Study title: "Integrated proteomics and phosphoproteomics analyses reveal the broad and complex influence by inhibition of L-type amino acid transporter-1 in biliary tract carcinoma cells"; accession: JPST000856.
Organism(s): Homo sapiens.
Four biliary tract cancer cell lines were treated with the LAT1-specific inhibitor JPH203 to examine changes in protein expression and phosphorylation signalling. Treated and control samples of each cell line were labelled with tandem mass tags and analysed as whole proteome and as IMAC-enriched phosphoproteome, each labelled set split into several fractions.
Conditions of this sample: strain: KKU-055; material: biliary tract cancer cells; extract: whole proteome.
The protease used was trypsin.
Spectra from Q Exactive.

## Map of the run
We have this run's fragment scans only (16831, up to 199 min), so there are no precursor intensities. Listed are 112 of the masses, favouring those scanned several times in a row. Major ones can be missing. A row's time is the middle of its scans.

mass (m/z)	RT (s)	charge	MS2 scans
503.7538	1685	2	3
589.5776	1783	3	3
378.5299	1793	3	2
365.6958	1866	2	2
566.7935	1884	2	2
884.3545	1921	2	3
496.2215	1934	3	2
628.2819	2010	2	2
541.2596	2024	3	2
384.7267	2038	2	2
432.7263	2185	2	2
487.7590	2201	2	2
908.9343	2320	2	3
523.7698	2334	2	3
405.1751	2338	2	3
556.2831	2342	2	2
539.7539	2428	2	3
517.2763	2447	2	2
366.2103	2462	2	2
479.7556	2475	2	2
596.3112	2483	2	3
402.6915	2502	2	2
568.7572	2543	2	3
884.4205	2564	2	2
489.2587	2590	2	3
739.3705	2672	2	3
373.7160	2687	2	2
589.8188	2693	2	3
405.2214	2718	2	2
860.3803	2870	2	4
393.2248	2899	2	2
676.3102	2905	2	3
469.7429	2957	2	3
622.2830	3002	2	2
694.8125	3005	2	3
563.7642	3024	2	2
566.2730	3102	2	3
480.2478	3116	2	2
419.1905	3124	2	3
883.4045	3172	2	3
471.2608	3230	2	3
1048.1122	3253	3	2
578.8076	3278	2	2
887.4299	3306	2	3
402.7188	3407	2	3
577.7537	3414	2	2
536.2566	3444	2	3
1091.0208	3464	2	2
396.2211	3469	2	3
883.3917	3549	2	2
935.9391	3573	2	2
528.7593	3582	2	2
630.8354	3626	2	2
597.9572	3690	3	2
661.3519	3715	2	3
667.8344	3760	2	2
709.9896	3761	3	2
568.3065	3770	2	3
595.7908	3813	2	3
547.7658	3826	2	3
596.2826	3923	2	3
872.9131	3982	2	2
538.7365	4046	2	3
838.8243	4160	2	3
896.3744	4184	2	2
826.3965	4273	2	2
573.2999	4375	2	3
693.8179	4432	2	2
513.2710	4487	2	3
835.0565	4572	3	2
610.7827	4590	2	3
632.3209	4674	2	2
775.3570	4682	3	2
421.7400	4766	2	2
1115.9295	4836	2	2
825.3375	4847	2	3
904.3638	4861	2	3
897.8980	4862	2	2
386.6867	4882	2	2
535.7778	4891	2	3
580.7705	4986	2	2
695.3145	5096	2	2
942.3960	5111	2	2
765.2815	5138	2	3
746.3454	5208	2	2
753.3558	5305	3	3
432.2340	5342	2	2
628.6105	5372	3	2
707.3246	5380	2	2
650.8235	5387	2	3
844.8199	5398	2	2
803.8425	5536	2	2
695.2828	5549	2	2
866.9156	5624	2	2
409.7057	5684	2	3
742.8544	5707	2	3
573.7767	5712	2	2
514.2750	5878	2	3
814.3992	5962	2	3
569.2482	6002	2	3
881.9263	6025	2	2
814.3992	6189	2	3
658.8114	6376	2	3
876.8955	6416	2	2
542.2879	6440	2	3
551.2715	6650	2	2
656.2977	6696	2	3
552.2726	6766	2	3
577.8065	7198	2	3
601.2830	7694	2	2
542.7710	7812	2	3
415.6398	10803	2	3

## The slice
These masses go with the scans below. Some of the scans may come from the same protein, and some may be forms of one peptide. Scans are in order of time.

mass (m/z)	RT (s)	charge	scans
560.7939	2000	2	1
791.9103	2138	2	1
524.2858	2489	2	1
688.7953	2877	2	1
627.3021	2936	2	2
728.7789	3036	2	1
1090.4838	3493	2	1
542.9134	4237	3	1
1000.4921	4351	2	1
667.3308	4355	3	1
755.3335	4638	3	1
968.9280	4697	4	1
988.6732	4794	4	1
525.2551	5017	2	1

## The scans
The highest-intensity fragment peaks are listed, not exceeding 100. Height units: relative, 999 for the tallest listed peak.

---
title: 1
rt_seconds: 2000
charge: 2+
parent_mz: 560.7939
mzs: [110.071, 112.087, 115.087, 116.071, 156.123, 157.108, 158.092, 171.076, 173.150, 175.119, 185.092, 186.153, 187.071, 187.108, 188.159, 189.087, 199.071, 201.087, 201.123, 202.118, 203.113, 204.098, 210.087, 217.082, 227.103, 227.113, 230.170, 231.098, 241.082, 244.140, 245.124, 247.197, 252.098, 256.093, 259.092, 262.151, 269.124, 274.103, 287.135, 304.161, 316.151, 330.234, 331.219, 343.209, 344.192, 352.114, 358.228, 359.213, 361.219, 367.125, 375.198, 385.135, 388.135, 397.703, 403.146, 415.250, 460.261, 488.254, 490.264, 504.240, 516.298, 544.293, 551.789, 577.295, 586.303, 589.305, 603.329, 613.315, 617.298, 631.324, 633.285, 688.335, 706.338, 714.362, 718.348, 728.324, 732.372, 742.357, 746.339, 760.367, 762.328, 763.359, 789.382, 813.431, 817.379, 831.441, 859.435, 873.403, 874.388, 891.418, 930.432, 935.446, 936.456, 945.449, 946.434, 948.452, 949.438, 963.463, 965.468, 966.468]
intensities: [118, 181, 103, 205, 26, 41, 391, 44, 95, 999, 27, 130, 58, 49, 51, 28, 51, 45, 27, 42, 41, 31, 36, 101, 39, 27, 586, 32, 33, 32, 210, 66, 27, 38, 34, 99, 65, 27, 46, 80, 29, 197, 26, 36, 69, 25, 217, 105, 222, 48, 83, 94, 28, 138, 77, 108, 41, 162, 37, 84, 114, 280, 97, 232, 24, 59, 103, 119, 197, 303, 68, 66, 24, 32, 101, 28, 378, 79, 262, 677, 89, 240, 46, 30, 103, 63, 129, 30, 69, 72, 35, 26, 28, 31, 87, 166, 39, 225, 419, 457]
Explained peaks: y1 (175.119); y2 (262.151); y3 (361.219); y4 (490.264); y5 (577.295); y6 (706.338); y7 (763.359); b1 (358.228); b2 (415.250); b3 (544.293); b4 (631.324); b5 (760.367); b6 (859.435); y1-18 (157.108); y1-17 (158.092); y2-18 (244.140); y2-17 (245.124); y3-18 (343.209); y3-17 (344.192); b4-18 (613.315); b5-18 (742.357); a1 (330.234); a3 (516.298); a4 (603.329); a5 (732.372); a6 (831.441); precursor-18^2 (551.789); int(GE) (187.071); int(VS) (187.108); int(ES-28) (189.087); int(ES-18) (199.071); int(ES) (217.082); int(GES-18) (256.093); int(GES) (274.103); int(SEV) (316.151); int(GESE) (403.146); imm. R-17 (112.087); intact tag (230.170)
Best hit: [TMT6plex]-QGESEVSR
Certainty: very high, 99%

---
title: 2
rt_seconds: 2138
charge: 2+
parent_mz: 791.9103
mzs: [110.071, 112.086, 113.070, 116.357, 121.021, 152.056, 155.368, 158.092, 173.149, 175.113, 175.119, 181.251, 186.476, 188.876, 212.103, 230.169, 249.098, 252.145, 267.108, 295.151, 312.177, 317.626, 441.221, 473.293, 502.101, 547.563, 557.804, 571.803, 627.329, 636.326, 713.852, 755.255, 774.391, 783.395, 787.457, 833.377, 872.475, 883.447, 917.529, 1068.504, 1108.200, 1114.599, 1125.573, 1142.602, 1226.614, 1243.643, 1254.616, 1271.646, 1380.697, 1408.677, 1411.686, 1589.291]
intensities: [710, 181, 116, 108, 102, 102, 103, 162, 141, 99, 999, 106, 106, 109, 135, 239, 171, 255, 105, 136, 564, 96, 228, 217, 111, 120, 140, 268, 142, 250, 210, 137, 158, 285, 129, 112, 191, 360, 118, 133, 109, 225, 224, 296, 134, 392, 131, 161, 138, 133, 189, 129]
Explained peaks: y1 (175.119); y2 (312.177); y3 (441.221); y8 (1068.504); b7 (1142.602); b7^2 (571.803); b8 (1271.646); b8^2 (636.326); y1-17 (158.092); y2-17 (295.151); b3-17 (627.329); b5-17 (883.447); b7-17 (1125.573); b8-17 (1254.616); a7 (1114.599); a8 (1243.643); precursor-17^2 (783.395); int(EH-18) (249.098); int(EH) (267.108); imm. H (110.071); imm. R-17 (112.086); intact tag (230.169)
Best hit: [TMT6plex]-EREQQIEEHR
Certainty: high, 90%

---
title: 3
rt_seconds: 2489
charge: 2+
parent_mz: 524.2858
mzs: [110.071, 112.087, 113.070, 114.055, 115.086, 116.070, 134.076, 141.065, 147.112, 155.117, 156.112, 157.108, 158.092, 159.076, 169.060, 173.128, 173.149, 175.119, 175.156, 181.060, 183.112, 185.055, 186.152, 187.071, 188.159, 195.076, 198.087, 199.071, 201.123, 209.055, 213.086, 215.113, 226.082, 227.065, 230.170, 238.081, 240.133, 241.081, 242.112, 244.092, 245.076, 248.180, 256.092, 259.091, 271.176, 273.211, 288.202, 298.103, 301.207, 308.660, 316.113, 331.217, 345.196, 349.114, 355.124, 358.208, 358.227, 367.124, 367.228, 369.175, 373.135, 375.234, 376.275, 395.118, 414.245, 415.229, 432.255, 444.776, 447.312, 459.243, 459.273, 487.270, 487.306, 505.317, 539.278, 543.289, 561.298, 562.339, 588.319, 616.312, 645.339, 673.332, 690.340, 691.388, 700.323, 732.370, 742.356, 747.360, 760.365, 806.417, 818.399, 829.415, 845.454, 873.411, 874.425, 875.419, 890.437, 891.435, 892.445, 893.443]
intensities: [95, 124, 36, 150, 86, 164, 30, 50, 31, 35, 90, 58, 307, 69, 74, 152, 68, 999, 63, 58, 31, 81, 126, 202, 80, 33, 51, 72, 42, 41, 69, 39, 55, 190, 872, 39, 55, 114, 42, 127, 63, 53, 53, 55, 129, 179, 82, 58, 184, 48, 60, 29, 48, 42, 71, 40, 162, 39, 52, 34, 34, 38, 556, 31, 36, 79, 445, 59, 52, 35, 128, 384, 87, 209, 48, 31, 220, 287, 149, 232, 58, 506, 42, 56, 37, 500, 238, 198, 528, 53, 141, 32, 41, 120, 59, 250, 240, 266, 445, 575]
Explained peaks: y1 (175.119); y2 (288.202); y3 (375.234); y4 (432.255); y5 (561.298); y6 (690.340); y7 (747.360); b1 (301.207); b2 (358.227); b3 (487.270); b4 (616.312); b5 (673.332); b6 (760.365); y1-18 (157.108); y1-17 (158.092); y2-17 (271.176); y3-17 (358.208); y4-18 (414.245); y4-17 (415.229); y5-18 (543.289); b6-18 (742.356); a1 (273.211); a3 (459.273); a4 (588.319); a5 (645.339); a6 (732.370); int(GEE-18) (298.103); int(GEE) (316.113); int(GEEG) (373.135); imm. R-17 (112.087); intact tag (230.170)
Best hit: [TMT6plex]-AGEEGSIR
Certainty: very high, 99%

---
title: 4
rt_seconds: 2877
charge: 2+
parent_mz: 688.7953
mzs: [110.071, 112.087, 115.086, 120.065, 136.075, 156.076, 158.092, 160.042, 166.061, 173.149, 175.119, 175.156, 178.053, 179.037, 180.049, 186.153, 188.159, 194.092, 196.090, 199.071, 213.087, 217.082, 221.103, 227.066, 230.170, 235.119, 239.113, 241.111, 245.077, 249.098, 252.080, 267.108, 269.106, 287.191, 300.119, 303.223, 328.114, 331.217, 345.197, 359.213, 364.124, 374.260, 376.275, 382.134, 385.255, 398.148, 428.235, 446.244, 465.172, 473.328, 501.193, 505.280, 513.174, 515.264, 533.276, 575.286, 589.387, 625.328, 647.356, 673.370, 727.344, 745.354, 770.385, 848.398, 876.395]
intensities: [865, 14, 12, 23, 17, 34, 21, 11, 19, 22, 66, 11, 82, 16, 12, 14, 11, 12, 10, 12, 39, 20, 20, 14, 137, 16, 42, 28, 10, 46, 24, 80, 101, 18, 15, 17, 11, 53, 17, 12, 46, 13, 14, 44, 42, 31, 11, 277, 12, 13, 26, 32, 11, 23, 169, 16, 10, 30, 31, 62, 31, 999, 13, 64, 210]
Explained peaks: y1 (120.065); y4 (501.193); b1 (331.217); b2 (446.244); b3 (533.276); b5 (745.354); b6 (876.395); y2-18 (217.082); b2-18 (428.235); b3-18 (515.264); b5-18 (727.344); a1 (303.223); a3 (505.280); a6 (848.398); int(PD) (213.087); int(ED-18) (227.066); int(HE-28) (239.113); int(MH-28) (241.111); int(ED) (245.077); int(HE-18) (249.098); int(HE) (267.108); int(MH) (269.106); int(DSP) (300.119); int(HED-18) (364.124); int(HED) (382.134); int(MHE) (398.148); int(DMHE) (513.174); imm. H (110.071); intact tag (230.170)
Best hit: [TMT6plex]-TDSPDMHEDT
Certainty: very high, 99%

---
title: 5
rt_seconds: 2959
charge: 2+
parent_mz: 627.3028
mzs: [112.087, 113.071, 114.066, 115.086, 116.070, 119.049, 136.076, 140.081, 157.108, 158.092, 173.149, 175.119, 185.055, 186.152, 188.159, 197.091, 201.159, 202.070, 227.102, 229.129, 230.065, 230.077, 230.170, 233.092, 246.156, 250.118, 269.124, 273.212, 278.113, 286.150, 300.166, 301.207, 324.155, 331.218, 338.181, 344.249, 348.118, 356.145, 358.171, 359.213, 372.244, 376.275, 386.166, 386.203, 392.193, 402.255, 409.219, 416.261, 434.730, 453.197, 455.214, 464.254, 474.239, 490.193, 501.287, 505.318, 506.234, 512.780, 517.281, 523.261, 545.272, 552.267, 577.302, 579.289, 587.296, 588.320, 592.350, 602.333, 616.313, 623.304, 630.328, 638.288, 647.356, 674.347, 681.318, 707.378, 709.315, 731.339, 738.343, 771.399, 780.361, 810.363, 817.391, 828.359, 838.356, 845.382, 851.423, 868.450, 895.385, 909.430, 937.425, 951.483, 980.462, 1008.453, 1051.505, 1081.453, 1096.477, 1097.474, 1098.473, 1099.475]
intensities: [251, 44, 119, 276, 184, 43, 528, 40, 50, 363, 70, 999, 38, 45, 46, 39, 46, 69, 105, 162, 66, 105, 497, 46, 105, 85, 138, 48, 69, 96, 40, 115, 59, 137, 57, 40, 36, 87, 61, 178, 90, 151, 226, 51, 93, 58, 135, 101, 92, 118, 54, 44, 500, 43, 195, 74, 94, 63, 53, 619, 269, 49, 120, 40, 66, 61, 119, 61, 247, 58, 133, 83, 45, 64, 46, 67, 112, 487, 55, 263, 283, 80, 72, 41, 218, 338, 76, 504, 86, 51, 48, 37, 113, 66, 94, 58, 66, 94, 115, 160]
Explained peaks: y1 (175.119); y2 (246.156); y4 (416.261); y6 (602.333); b4 (709.315); b5 (838.356); b6 (895.385); b7 (1008.453); y1-18 (157.108); y1-17 (158.092); y2-17 (229.129); a7 (980.462); imm. R-17 (112.087); intact tag (230.170)
Best hit: [TMT6plex]-MC[Carbamidomethyl]MGEGLAR
Certainty: moderate, 70%

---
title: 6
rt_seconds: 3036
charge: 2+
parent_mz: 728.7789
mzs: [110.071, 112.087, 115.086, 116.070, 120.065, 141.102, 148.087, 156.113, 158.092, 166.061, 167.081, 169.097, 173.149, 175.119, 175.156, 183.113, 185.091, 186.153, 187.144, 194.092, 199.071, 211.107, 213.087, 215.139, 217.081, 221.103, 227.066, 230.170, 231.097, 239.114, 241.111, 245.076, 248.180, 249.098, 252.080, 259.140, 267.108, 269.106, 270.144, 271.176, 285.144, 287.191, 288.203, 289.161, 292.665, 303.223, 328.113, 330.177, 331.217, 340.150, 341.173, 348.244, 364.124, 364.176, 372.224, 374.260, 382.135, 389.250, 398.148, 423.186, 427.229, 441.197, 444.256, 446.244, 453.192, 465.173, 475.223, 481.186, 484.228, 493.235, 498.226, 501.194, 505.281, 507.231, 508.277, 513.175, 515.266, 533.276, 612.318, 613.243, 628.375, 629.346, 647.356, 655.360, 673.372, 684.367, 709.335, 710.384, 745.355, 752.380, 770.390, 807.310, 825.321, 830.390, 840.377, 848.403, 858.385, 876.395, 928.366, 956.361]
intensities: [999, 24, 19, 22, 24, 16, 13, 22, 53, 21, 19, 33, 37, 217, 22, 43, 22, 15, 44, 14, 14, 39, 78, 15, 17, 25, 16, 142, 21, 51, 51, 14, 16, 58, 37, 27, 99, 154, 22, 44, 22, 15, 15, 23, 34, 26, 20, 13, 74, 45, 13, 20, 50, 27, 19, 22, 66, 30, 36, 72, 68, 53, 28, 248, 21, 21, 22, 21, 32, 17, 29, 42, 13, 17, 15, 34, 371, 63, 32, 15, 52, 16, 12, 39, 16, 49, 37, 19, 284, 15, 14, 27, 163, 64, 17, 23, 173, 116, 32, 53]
Compared with scan 4, the neutral mass is about 79.97 Da heavier. Shared peaks include that scan's b1, b2, y1 and y4. Shifted by that mass: scan 4's b3 to 613.243, b5 to 825.321, b6 to 956.361.
Explained peaks: y1 (120.065); y4 (501.194); b1 (331.217); b2 (446.244); b3 (613.243); b5 (825.321); b6 (956.361); y2-18 (217.081); b3-98 (515.266); b4-98 (612.318); b5-18 (807.310); b6-98 (858.385); b7-98^2 (498.226); a1 (303.223); a6 (928.366); int(PD-28) (185.091); int(PD) (213.087); int(ED-18) (227.066); int(HE-28) (239.114); int(MH-28) (241.111); int(ED) (245.076); int(HE-18) (249.098); int(HE) (267.108); int(MH) (269.106); int(HED-18) (364.124); int(HED) (382.135); int(MHE) (398.148); int(PDMH) (481.186); int(DMHE) (513.175); imm. H (110.071); intact tag (230.170)
Best hit: [TMT6plex]-TDS[Phospho]PDMHEDT
Certainty: very high, 99%

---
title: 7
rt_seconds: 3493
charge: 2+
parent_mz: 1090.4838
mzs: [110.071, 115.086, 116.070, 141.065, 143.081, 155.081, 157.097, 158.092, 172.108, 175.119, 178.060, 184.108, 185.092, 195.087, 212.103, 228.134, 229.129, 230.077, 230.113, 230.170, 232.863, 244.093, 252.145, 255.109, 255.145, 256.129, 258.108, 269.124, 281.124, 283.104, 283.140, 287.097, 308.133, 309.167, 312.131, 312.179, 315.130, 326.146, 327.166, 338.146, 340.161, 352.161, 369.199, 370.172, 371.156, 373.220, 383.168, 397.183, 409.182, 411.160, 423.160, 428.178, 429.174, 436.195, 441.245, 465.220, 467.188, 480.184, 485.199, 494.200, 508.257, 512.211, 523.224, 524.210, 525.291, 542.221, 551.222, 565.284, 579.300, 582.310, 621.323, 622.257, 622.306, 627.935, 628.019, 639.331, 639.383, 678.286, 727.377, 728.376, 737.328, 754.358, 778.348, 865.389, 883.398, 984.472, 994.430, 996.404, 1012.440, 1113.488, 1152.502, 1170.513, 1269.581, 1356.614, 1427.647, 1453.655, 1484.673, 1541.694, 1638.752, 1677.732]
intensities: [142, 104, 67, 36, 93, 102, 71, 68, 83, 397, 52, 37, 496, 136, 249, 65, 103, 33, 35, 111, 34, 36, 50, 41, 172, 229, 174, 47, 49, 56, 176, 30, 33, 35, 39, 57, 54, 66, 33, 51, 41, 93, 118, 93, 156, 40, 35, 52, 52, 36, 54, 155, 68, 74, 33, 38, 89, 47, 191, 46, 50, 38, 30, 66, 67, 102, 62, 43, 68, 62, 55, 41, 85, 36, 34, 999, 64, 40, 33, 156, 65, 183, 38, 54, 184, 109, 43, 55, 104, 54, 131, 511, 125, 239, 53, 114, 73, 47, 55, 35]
Explained peaks: y1 (175.119); y2 (312.179); y3 (369.199); y5 (525.291); y6 (582.310); y7 (639.331); y8 (754.358); y9 (883.398); y10 (1012.440); y11 (1113.488); y12 (1170.513); y13 (1269.581); y14 (1356.614); y15 (1427.647); y16 (1484.673); y17 (1541.694); y18 (1638.752); b2 (185.092); b3 (256.129); b4 (371.156); b5 (428.178); b6 (485.199); b7 (542.221); y1-17 (158.092); y5-17 (508.257); y6-17 (565.284); y7-17 (622.306); y8-17 (737.328); y9-18 (865.389); y10-18 (994.430); y12-18 (1152.502); b6-18 (467.188); b7-18 (524.210); b9-18 (678.286); a2 (157.097); a3 (228.134); int(AA-28) (115.086); int(AA) (143.081); int(GP) (155.081); int(GH) (195.087); int(GGP) (212.103); int(DGG) (230.077); int(ADG) (244.093); int(AAD) (258.108); int(GGGP) (269.124); int(PGGA) (283.140); int(DGGG) (287.097); int(AADG) (315.130); int(PGGAS) (370.172); imm. H (110.071)
Best hit: [Acetyl]-AAADGGGPGGASVGTEEDGGGVGHR
Certainty: very high, 99%

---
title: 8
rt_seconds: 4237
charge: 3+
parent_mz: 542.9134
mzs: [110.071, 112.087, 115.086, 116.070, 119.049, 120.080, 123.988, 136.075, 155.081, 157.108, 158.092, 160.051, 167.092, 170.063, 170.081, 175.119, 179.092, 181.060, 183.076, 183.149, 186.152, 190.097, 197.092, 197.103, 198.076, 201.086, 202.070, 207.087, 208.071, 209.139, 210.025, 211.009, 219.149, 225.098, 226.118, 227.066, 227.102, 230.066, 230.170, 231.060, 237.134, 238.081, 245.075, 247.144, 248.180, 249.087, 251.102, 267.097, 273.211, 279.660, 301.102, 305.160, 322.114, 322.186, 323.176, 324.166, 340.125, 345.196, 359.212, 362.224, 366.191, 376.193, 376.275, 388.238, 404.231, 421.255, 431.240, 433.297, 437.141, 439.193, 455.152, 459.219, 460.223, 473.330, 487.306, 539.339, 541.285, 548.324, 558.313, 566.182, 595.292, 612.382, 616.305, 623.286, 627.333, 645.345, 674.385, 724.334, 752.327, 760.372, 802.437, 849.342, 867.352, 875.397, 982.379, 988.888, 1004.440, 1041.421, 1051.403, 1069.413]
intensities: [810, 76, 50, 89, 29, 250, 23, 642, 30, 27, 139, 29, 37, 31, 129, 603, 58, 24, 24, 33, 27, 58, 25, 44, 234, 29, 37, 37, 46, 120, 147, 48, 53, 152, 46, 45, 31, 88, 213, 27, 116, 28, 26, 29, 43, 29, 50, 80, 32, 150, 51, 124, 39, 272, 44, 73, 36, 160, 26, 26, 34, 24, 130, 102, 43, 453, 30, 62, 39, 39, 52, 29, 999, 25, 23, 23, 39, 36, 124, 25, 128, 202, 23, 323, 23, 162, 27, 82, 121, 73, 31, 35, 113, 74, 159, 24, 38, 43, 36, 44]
Explained peaks: y1 (175.119); y2 (322.186); y3 (421.255); y4 (558.313); y4^2 (279.660); y5 (645.345); y5^2 (323.176); y6 (760.372); y7 (875.397); y8 (1004.440); b1 (345.196); b2 (460.223); b3 (623.286); b4 (752.327); b5 (867.352); b6 (982.379); b7 (1069.413); y1-18 (157.108); y1-17 (158.092); y2-17 (305.160); y3-17 (404.231); y4-17 (541.285); y5-18 (627.333); b5-18 (849.342); b7-18 (1051.403); a3 (595.292); a4 (724.334); a7 (1041.421); int(SH-28) (197.103); int(SH-18) (207.087); int(HV-28) (209.139); int(VF-28) (219.149); int(SH) (225.098); int(ED-18) (227.066); int(DD) (231.060); int(HV) (237.134); int(ED) (245.075); int(VF) (247.144); int(DSH-18) (322.114); int(SHV) (324.166); int(DSH) (340.125); int(DSHV) (439.193); int(DDSH) (455.152); imm. H (110.071); imm. R-17 (112.087); imm. F (120.080); imm. Y (136.075); intact tag (230.170)
Best hit: [TMT6plex]-DDYEDDSHVFR
Certainty: very high, 99%

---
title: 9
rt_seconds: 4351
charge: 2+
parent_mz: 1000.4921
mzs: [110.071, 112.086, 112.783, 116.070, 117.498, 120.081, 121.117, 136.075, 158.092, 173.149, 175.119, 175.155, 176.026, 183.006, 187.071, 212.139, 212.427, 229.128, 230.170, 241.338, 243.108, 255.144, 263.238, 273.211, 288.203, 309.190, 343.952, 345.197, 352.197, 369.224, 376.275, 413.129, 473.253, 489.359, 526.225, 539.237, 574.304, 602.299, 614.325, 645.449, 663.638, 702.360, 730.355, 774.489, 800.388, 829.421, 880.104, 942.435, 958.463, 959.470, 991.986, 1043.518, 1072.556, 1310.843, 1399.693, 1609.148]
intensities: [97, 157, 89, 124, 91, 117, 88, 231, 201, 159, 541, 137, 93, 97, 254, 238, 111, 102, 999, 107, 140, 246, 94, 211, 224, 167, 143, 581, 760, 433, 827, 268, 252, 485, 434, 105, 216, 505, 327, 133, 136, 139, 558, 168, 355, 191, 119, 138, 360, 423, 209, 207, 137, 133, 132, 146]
Explained peaks: y1 (175.119); y3 (369.224); y6 (614.325); y8 (800.388); b1 (345.197); b2 (473.253); b3 (602.299); b4 (730.355); b5 (829.421); b6 (958.463); y1-17 (158.092); y2-17 (255.144); y3-17 (352.197); a3 (574.304); a4 (702.360); precursor-17^2 (991.986); int(EG) (187.071); imm. R-17 (112.086); intact tag (230.170); b6 13C (959.470)
Best hit: [TMT6plex]-DQEQVELEGESSAPPR
Certainty: very high, 99%

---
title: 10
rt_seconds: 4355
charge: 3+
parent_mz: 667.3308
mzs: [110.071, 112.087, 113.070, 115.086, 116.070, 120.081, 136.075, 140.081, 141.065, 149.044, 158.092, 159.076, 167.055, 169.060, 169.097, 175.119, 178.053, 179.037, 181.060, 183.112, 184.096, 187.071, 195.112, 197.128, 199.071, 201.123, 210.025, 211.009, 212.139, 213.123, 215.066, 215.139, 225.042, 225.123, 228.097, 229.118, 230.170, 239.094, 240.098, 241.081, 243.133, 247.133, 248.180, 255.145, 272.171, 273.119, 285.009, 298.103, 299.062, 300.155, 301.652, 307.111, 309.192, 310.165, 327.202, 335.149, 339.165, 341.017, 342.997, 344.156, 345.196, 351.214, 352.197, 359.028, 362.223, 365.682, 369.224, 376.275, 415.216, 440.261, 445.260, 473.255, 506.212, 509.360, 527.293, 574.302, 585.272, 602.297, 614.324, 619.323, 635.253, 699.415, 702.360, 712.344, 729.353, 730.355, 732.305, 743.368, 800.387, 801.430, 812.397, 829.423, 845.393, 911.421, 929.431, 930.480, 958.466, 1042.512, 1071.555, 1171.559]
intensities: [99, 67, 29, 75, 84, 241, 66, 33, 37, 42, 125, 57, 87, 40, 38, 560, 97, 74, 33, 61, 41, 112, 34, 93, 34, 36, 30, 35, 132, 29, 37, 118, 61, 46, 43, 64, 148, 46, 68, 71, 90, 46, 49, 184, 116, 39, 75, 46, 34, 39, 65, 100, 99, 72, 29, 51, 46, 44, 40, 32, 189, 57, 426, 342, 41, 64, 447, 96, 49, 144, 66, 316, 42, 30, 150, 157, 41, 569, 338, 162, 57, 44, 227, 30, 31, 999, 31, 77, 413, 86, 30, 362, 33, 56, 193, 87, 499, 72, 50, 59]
Same neutral mass as scan 9, in a different charge state and at about the same time. Recurring here: scan 9's b3, b4, b5, b6, y1, y3, y6 and y8.
Explained peaks: y1 (175.119); y2 (272.171); y3 (369.224); y4 (440.261); y5 (527.293); y6 (614.324); y7 (743.368); y8 (800.387); y9 (929.431); y10 (1042.512); y11 (1171.559); b1 (345.196); b2 (473.255); b3 (602.297); b4 (730.355); b5 (829.423); b6 (958.466); b7 (1071.555); y1-17 (158.092); y2-17 (255.145); y3-18 (351.214); y3-17 (352.197); y9-18 (911.421); b3-17 (585.272); b4-18 (712.344); b5-17 (812.397); a2 (445.260); a3 (574.302); a4 (702.360); a5 (801.430); int(SA-18) (141.065); int(SA) (159.076); int(EG-18) (169.060); int(AP) (169.097); int(EG) (187.071); int(PP) (195.112); int(VE-28) (201.123); int(EL-28) (215.139); int(EL-18) (225.123); int(VE) (229.118); int(EL) (243.133); int(LEG) (300.155); imm. R-17 (112.087); intact tag (230.170)
Best hit: [TMT6plex]-DQEQVELEGESSAPPR
Certainty: very high, 99%

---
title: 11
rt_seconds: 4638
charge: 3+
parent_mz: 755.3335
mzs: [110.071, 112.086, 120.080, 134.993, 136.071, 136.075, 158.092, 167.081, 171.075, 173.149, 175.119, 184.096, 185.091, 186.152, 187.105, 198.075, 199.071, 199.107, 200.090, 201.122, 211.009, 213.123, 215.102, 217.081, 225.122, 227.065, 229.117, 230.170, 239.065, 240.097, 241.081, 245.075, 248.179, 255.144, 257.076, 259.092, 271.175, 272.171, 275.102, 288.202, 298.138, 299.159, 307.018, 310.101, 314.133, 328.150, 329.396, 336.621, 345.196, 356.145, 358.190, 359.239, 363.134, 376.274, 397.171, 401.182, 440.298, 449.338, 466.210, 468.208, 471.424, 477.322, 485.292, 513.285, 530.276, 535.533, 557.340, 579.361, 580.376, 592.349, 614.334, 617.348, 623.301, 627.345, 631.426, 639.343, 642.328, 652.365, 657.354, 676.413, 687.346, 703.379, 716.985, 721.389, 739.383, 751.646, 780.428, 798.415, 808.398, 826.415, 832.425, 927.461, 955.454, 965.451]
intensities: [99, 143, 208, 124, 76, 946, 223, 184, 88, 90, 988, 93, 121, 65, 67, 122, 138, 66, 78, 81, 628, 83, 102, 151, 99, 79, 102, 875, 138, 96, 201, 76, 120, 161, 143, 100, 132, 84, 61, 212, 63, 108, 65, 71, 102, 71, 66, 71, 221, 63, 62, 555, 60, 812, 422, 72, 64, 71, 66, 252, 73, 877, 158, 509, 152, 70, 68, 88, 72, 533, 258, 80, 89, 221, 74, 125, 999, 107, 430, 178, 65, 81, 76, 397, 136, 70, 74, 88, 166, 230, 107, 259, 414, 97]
Explained peaks: y1 (376.274); y2 (477.322); y3 (592.349); y4 (721.389); b3 (513.285); b4 (642.328); b5 (739.383); b6 (826.415); b7 (955.454); y4-18 (703.379); y5-18 (832.425); b6-18 (808.398); a3 (485.292); a4 (614.334); a6 (798.415); a7 (927.461); int(EPS) (314.133); int(EEP) (356.145); imm. Y (136.075); intact tag (230.170)
Best hit: [TMT6plex]-PGEEPSEYT[Phospho]DEEDTK[TMT6plex]
Certainty: moderate, 75%
Could also be: [TMT6plex]-PGEEPSEY[Phospho]TDEEDTK[TMT6plex] (very low, 25%)
Localization is not certain.

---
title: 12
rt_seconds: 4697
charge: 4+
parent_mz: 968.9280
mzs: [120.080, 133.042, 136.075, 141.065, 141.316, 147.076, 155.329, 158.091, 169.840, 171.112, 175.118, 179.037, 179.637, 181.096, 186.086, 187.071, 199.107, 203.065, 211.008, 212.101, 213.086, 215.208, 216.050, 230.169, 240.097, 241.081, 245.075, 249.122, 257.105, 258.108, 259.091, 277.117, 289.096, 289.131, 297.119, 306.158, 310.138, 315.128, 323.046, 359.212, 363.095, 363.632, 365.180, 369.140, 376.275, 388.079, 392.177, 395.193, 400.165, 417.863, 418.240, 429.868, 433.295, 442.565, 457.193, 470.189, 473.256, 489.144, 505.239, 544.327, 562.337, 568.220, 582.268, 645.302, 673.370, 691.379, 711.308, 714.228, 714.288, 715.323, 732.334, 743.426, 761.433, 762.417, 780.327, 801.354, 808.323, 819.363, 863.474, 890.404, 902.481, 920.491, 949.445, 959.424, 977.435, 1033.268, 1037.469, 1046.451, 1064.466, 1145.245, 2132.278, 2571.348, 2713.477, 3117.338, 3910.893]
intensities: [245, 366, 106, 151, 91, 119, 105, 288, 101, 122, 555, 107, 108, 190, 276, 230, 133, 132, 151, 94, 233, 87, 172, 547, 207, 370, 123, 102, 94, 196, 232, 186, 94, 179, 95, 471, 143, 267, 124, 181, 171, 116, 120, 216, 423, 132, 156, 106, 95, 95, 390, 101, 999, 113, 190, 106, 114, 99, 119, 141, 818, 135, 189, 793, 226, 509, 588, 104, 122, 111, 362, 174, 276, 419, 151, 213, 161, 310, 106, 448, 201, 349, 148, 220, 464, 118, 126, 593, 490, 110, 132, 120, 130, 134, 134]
Explained peaks: y1 (376.275); y2 (433.295); y3 (562.337); y4 (691.379); y5 (762.417); y7 (920.491); b1 (359.212); b3 (473.256); b5 (645.302); b6 (732.334); b7 (819.363); b8 (890.404); b9 (977.435); b10 (1064.466); y3-18 (544.327); y4-18 (673.370); y7-18 (902.481); b7-18 (801.354); b9-18 (959.424); b10-18 (1046.451); a9 (949.445); int(GAC[Carbamidomethyl]) (289.096); int(EQG-18) (297.119); int(EQG) (315.128); int(C[Carbamidomethyl]SD) (363.095); int(PTEE) (457.193); int(PTEEEQ) (714.288); imm. C(cam) (133.042); intact tag (230.169)
Best hit: [TMT6plex]-EGGGDSSASSPTEEEQEQGEIGAC[Carbamidomethyl]SDEGTAQ[Deamidated]EGK[TMT6plex]
Certainty: high, 90%

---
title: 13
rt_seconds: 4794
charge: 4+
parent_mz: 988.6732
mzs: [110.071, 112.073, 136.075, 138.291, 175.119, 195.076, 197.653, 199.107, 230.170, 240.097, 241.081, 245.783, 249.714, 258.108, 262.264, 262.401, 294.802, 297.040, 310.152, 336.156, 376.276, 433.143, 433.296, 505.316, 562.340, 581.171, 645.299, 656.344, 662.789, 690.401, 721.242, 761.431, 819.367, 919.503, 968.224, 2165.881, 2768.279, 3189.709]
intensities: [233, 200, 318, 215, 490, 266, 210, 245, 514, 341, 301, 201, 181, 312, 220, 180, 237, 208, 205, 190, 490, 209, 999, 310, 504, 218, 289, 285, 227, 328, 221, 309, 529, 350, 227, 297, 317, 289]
Explained peaks: y1 (376.276); y2 (433.296); y3 (562.340); y4 (690.401); y5 (761.431); y7 (919.503); b5 (645.299); b7 (819.367); intact tag (230.170)
Best hit: [TMT6plex]-EGGGDSSASS[Phospho]PTEEEQEQGEIGAC[Carbamidomethyl]SDEGTAQEGK[TMT6plex]
Certainty: very low, 35%
Could also be: [TMT6plex]-EGGGDSSAS[Phospho]SPTEEEQEQGEIGAC[Carbamidomethyl]SDEGTAQEGK[TMT6plex] (very low, 15%)
Localization is not certain.

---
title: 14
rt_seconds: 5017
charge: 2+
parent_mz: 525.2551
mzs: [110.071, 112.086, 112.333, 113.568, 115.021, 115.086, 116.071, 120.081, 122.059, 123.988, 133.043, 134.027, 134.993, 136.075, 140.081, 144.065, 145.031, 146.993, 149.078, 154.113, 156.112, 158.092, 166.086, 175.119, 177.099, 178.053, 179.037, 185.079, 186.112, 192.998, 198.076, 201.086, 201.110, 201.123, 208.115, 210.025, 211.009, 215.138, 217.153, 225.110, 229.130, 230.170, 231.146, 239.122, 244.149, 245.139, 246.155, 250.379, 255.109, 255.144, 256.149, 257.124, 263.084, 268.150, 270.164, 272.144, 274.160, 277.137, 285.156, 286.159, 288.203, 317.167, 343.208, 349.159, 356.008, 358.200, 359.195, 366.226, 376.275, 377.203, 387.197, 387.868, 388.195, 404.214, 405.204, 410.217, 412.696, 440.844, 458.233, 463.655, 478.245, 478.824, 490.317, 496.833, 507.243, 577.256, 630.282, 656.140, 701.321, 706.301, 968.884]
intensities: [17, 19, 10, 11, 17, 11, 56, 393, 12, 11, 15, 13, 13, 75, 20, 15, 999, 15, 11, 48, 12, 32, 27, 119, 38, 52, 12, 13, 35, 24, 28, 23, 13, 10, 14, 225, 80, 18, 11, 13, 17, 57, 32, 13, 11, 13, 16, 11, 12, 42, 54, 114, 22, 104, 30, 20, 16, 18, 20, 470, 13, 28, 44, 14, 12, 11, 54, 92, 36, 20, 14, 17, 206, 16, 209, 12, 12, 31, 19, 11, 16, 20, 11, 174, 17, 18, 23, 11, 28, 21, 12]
Explained peaks: none made
Best hit: unassigned

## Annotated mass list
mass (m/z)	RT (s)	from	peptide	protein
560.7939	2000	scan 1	[TMT6plex]-QGESEVSR	CKAP4
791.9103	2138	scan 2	[TMT6plex]-EREQQIEEHR	DBN1
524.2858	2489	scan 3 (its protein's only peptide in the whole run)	[TMT6plex]-AGEEGSIR	CADM1 (rests on one peptide)
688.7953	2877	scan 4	[TMT6plex]-TDSPDMHEDT	DDA1
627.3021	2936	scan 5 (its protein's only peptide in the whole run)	[TMT6plex]-MC[Carbamidomethyl]MGEGLAR (uncertain)	CYP2C18, if the peptide is right (rests on one peptide)
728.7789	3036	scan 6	[TMT6plex]-TDS[Phospho]PDMHEDT	DDA1
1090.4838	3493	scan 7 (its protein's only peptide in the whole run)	[Acetyl]-AAADGGGPGGASVGTEEDGGGVGHR	SMCHD1 (rests on one peptide)
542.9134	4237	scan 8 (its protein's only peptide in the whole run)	[TMT6plex]-DDYEDDSHVFR	HABP4 (rests on one peptide)
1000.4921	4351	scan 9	[TMT6plex]-DQEQVELEGESSAPPR	DDA1
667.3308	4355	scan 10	[TMT6plex]-DQEQVELEGESSAPPR	DDA1
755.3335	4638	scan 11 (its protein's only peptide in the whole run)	[TMT6plex]-PGEEPSEYT[Phospho]DEEDTK[TMT6plex] (site uncertain)	PGRMC2 (rests on one peptide)
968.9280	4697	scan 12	[TMT6plex]-EGGGDSSASSPTEEEQEQGEIGAC[Carbamidomethyl]SDEGTAQ[Deamidated]EGK[TMT6plex]	MARCKSL1
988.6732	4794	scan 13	[TMT6plex]-EGGGDSSASS[Phospho]PTEEEQEQGEIGAC[Carbamidomethyl]SDEGTAQEGK[TMT6plex] (only a guess)	MARCKSL1, if the peptide is right
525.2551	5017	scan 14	unlabelled	-

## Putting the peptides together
- Scans 4, 6, 9 and 10: 2 peptides of DET1- and DDB1-associated protein 1 (DDA1, Q9BW61). These scans cover residues 73-88 and 93-102 of its 102 residues.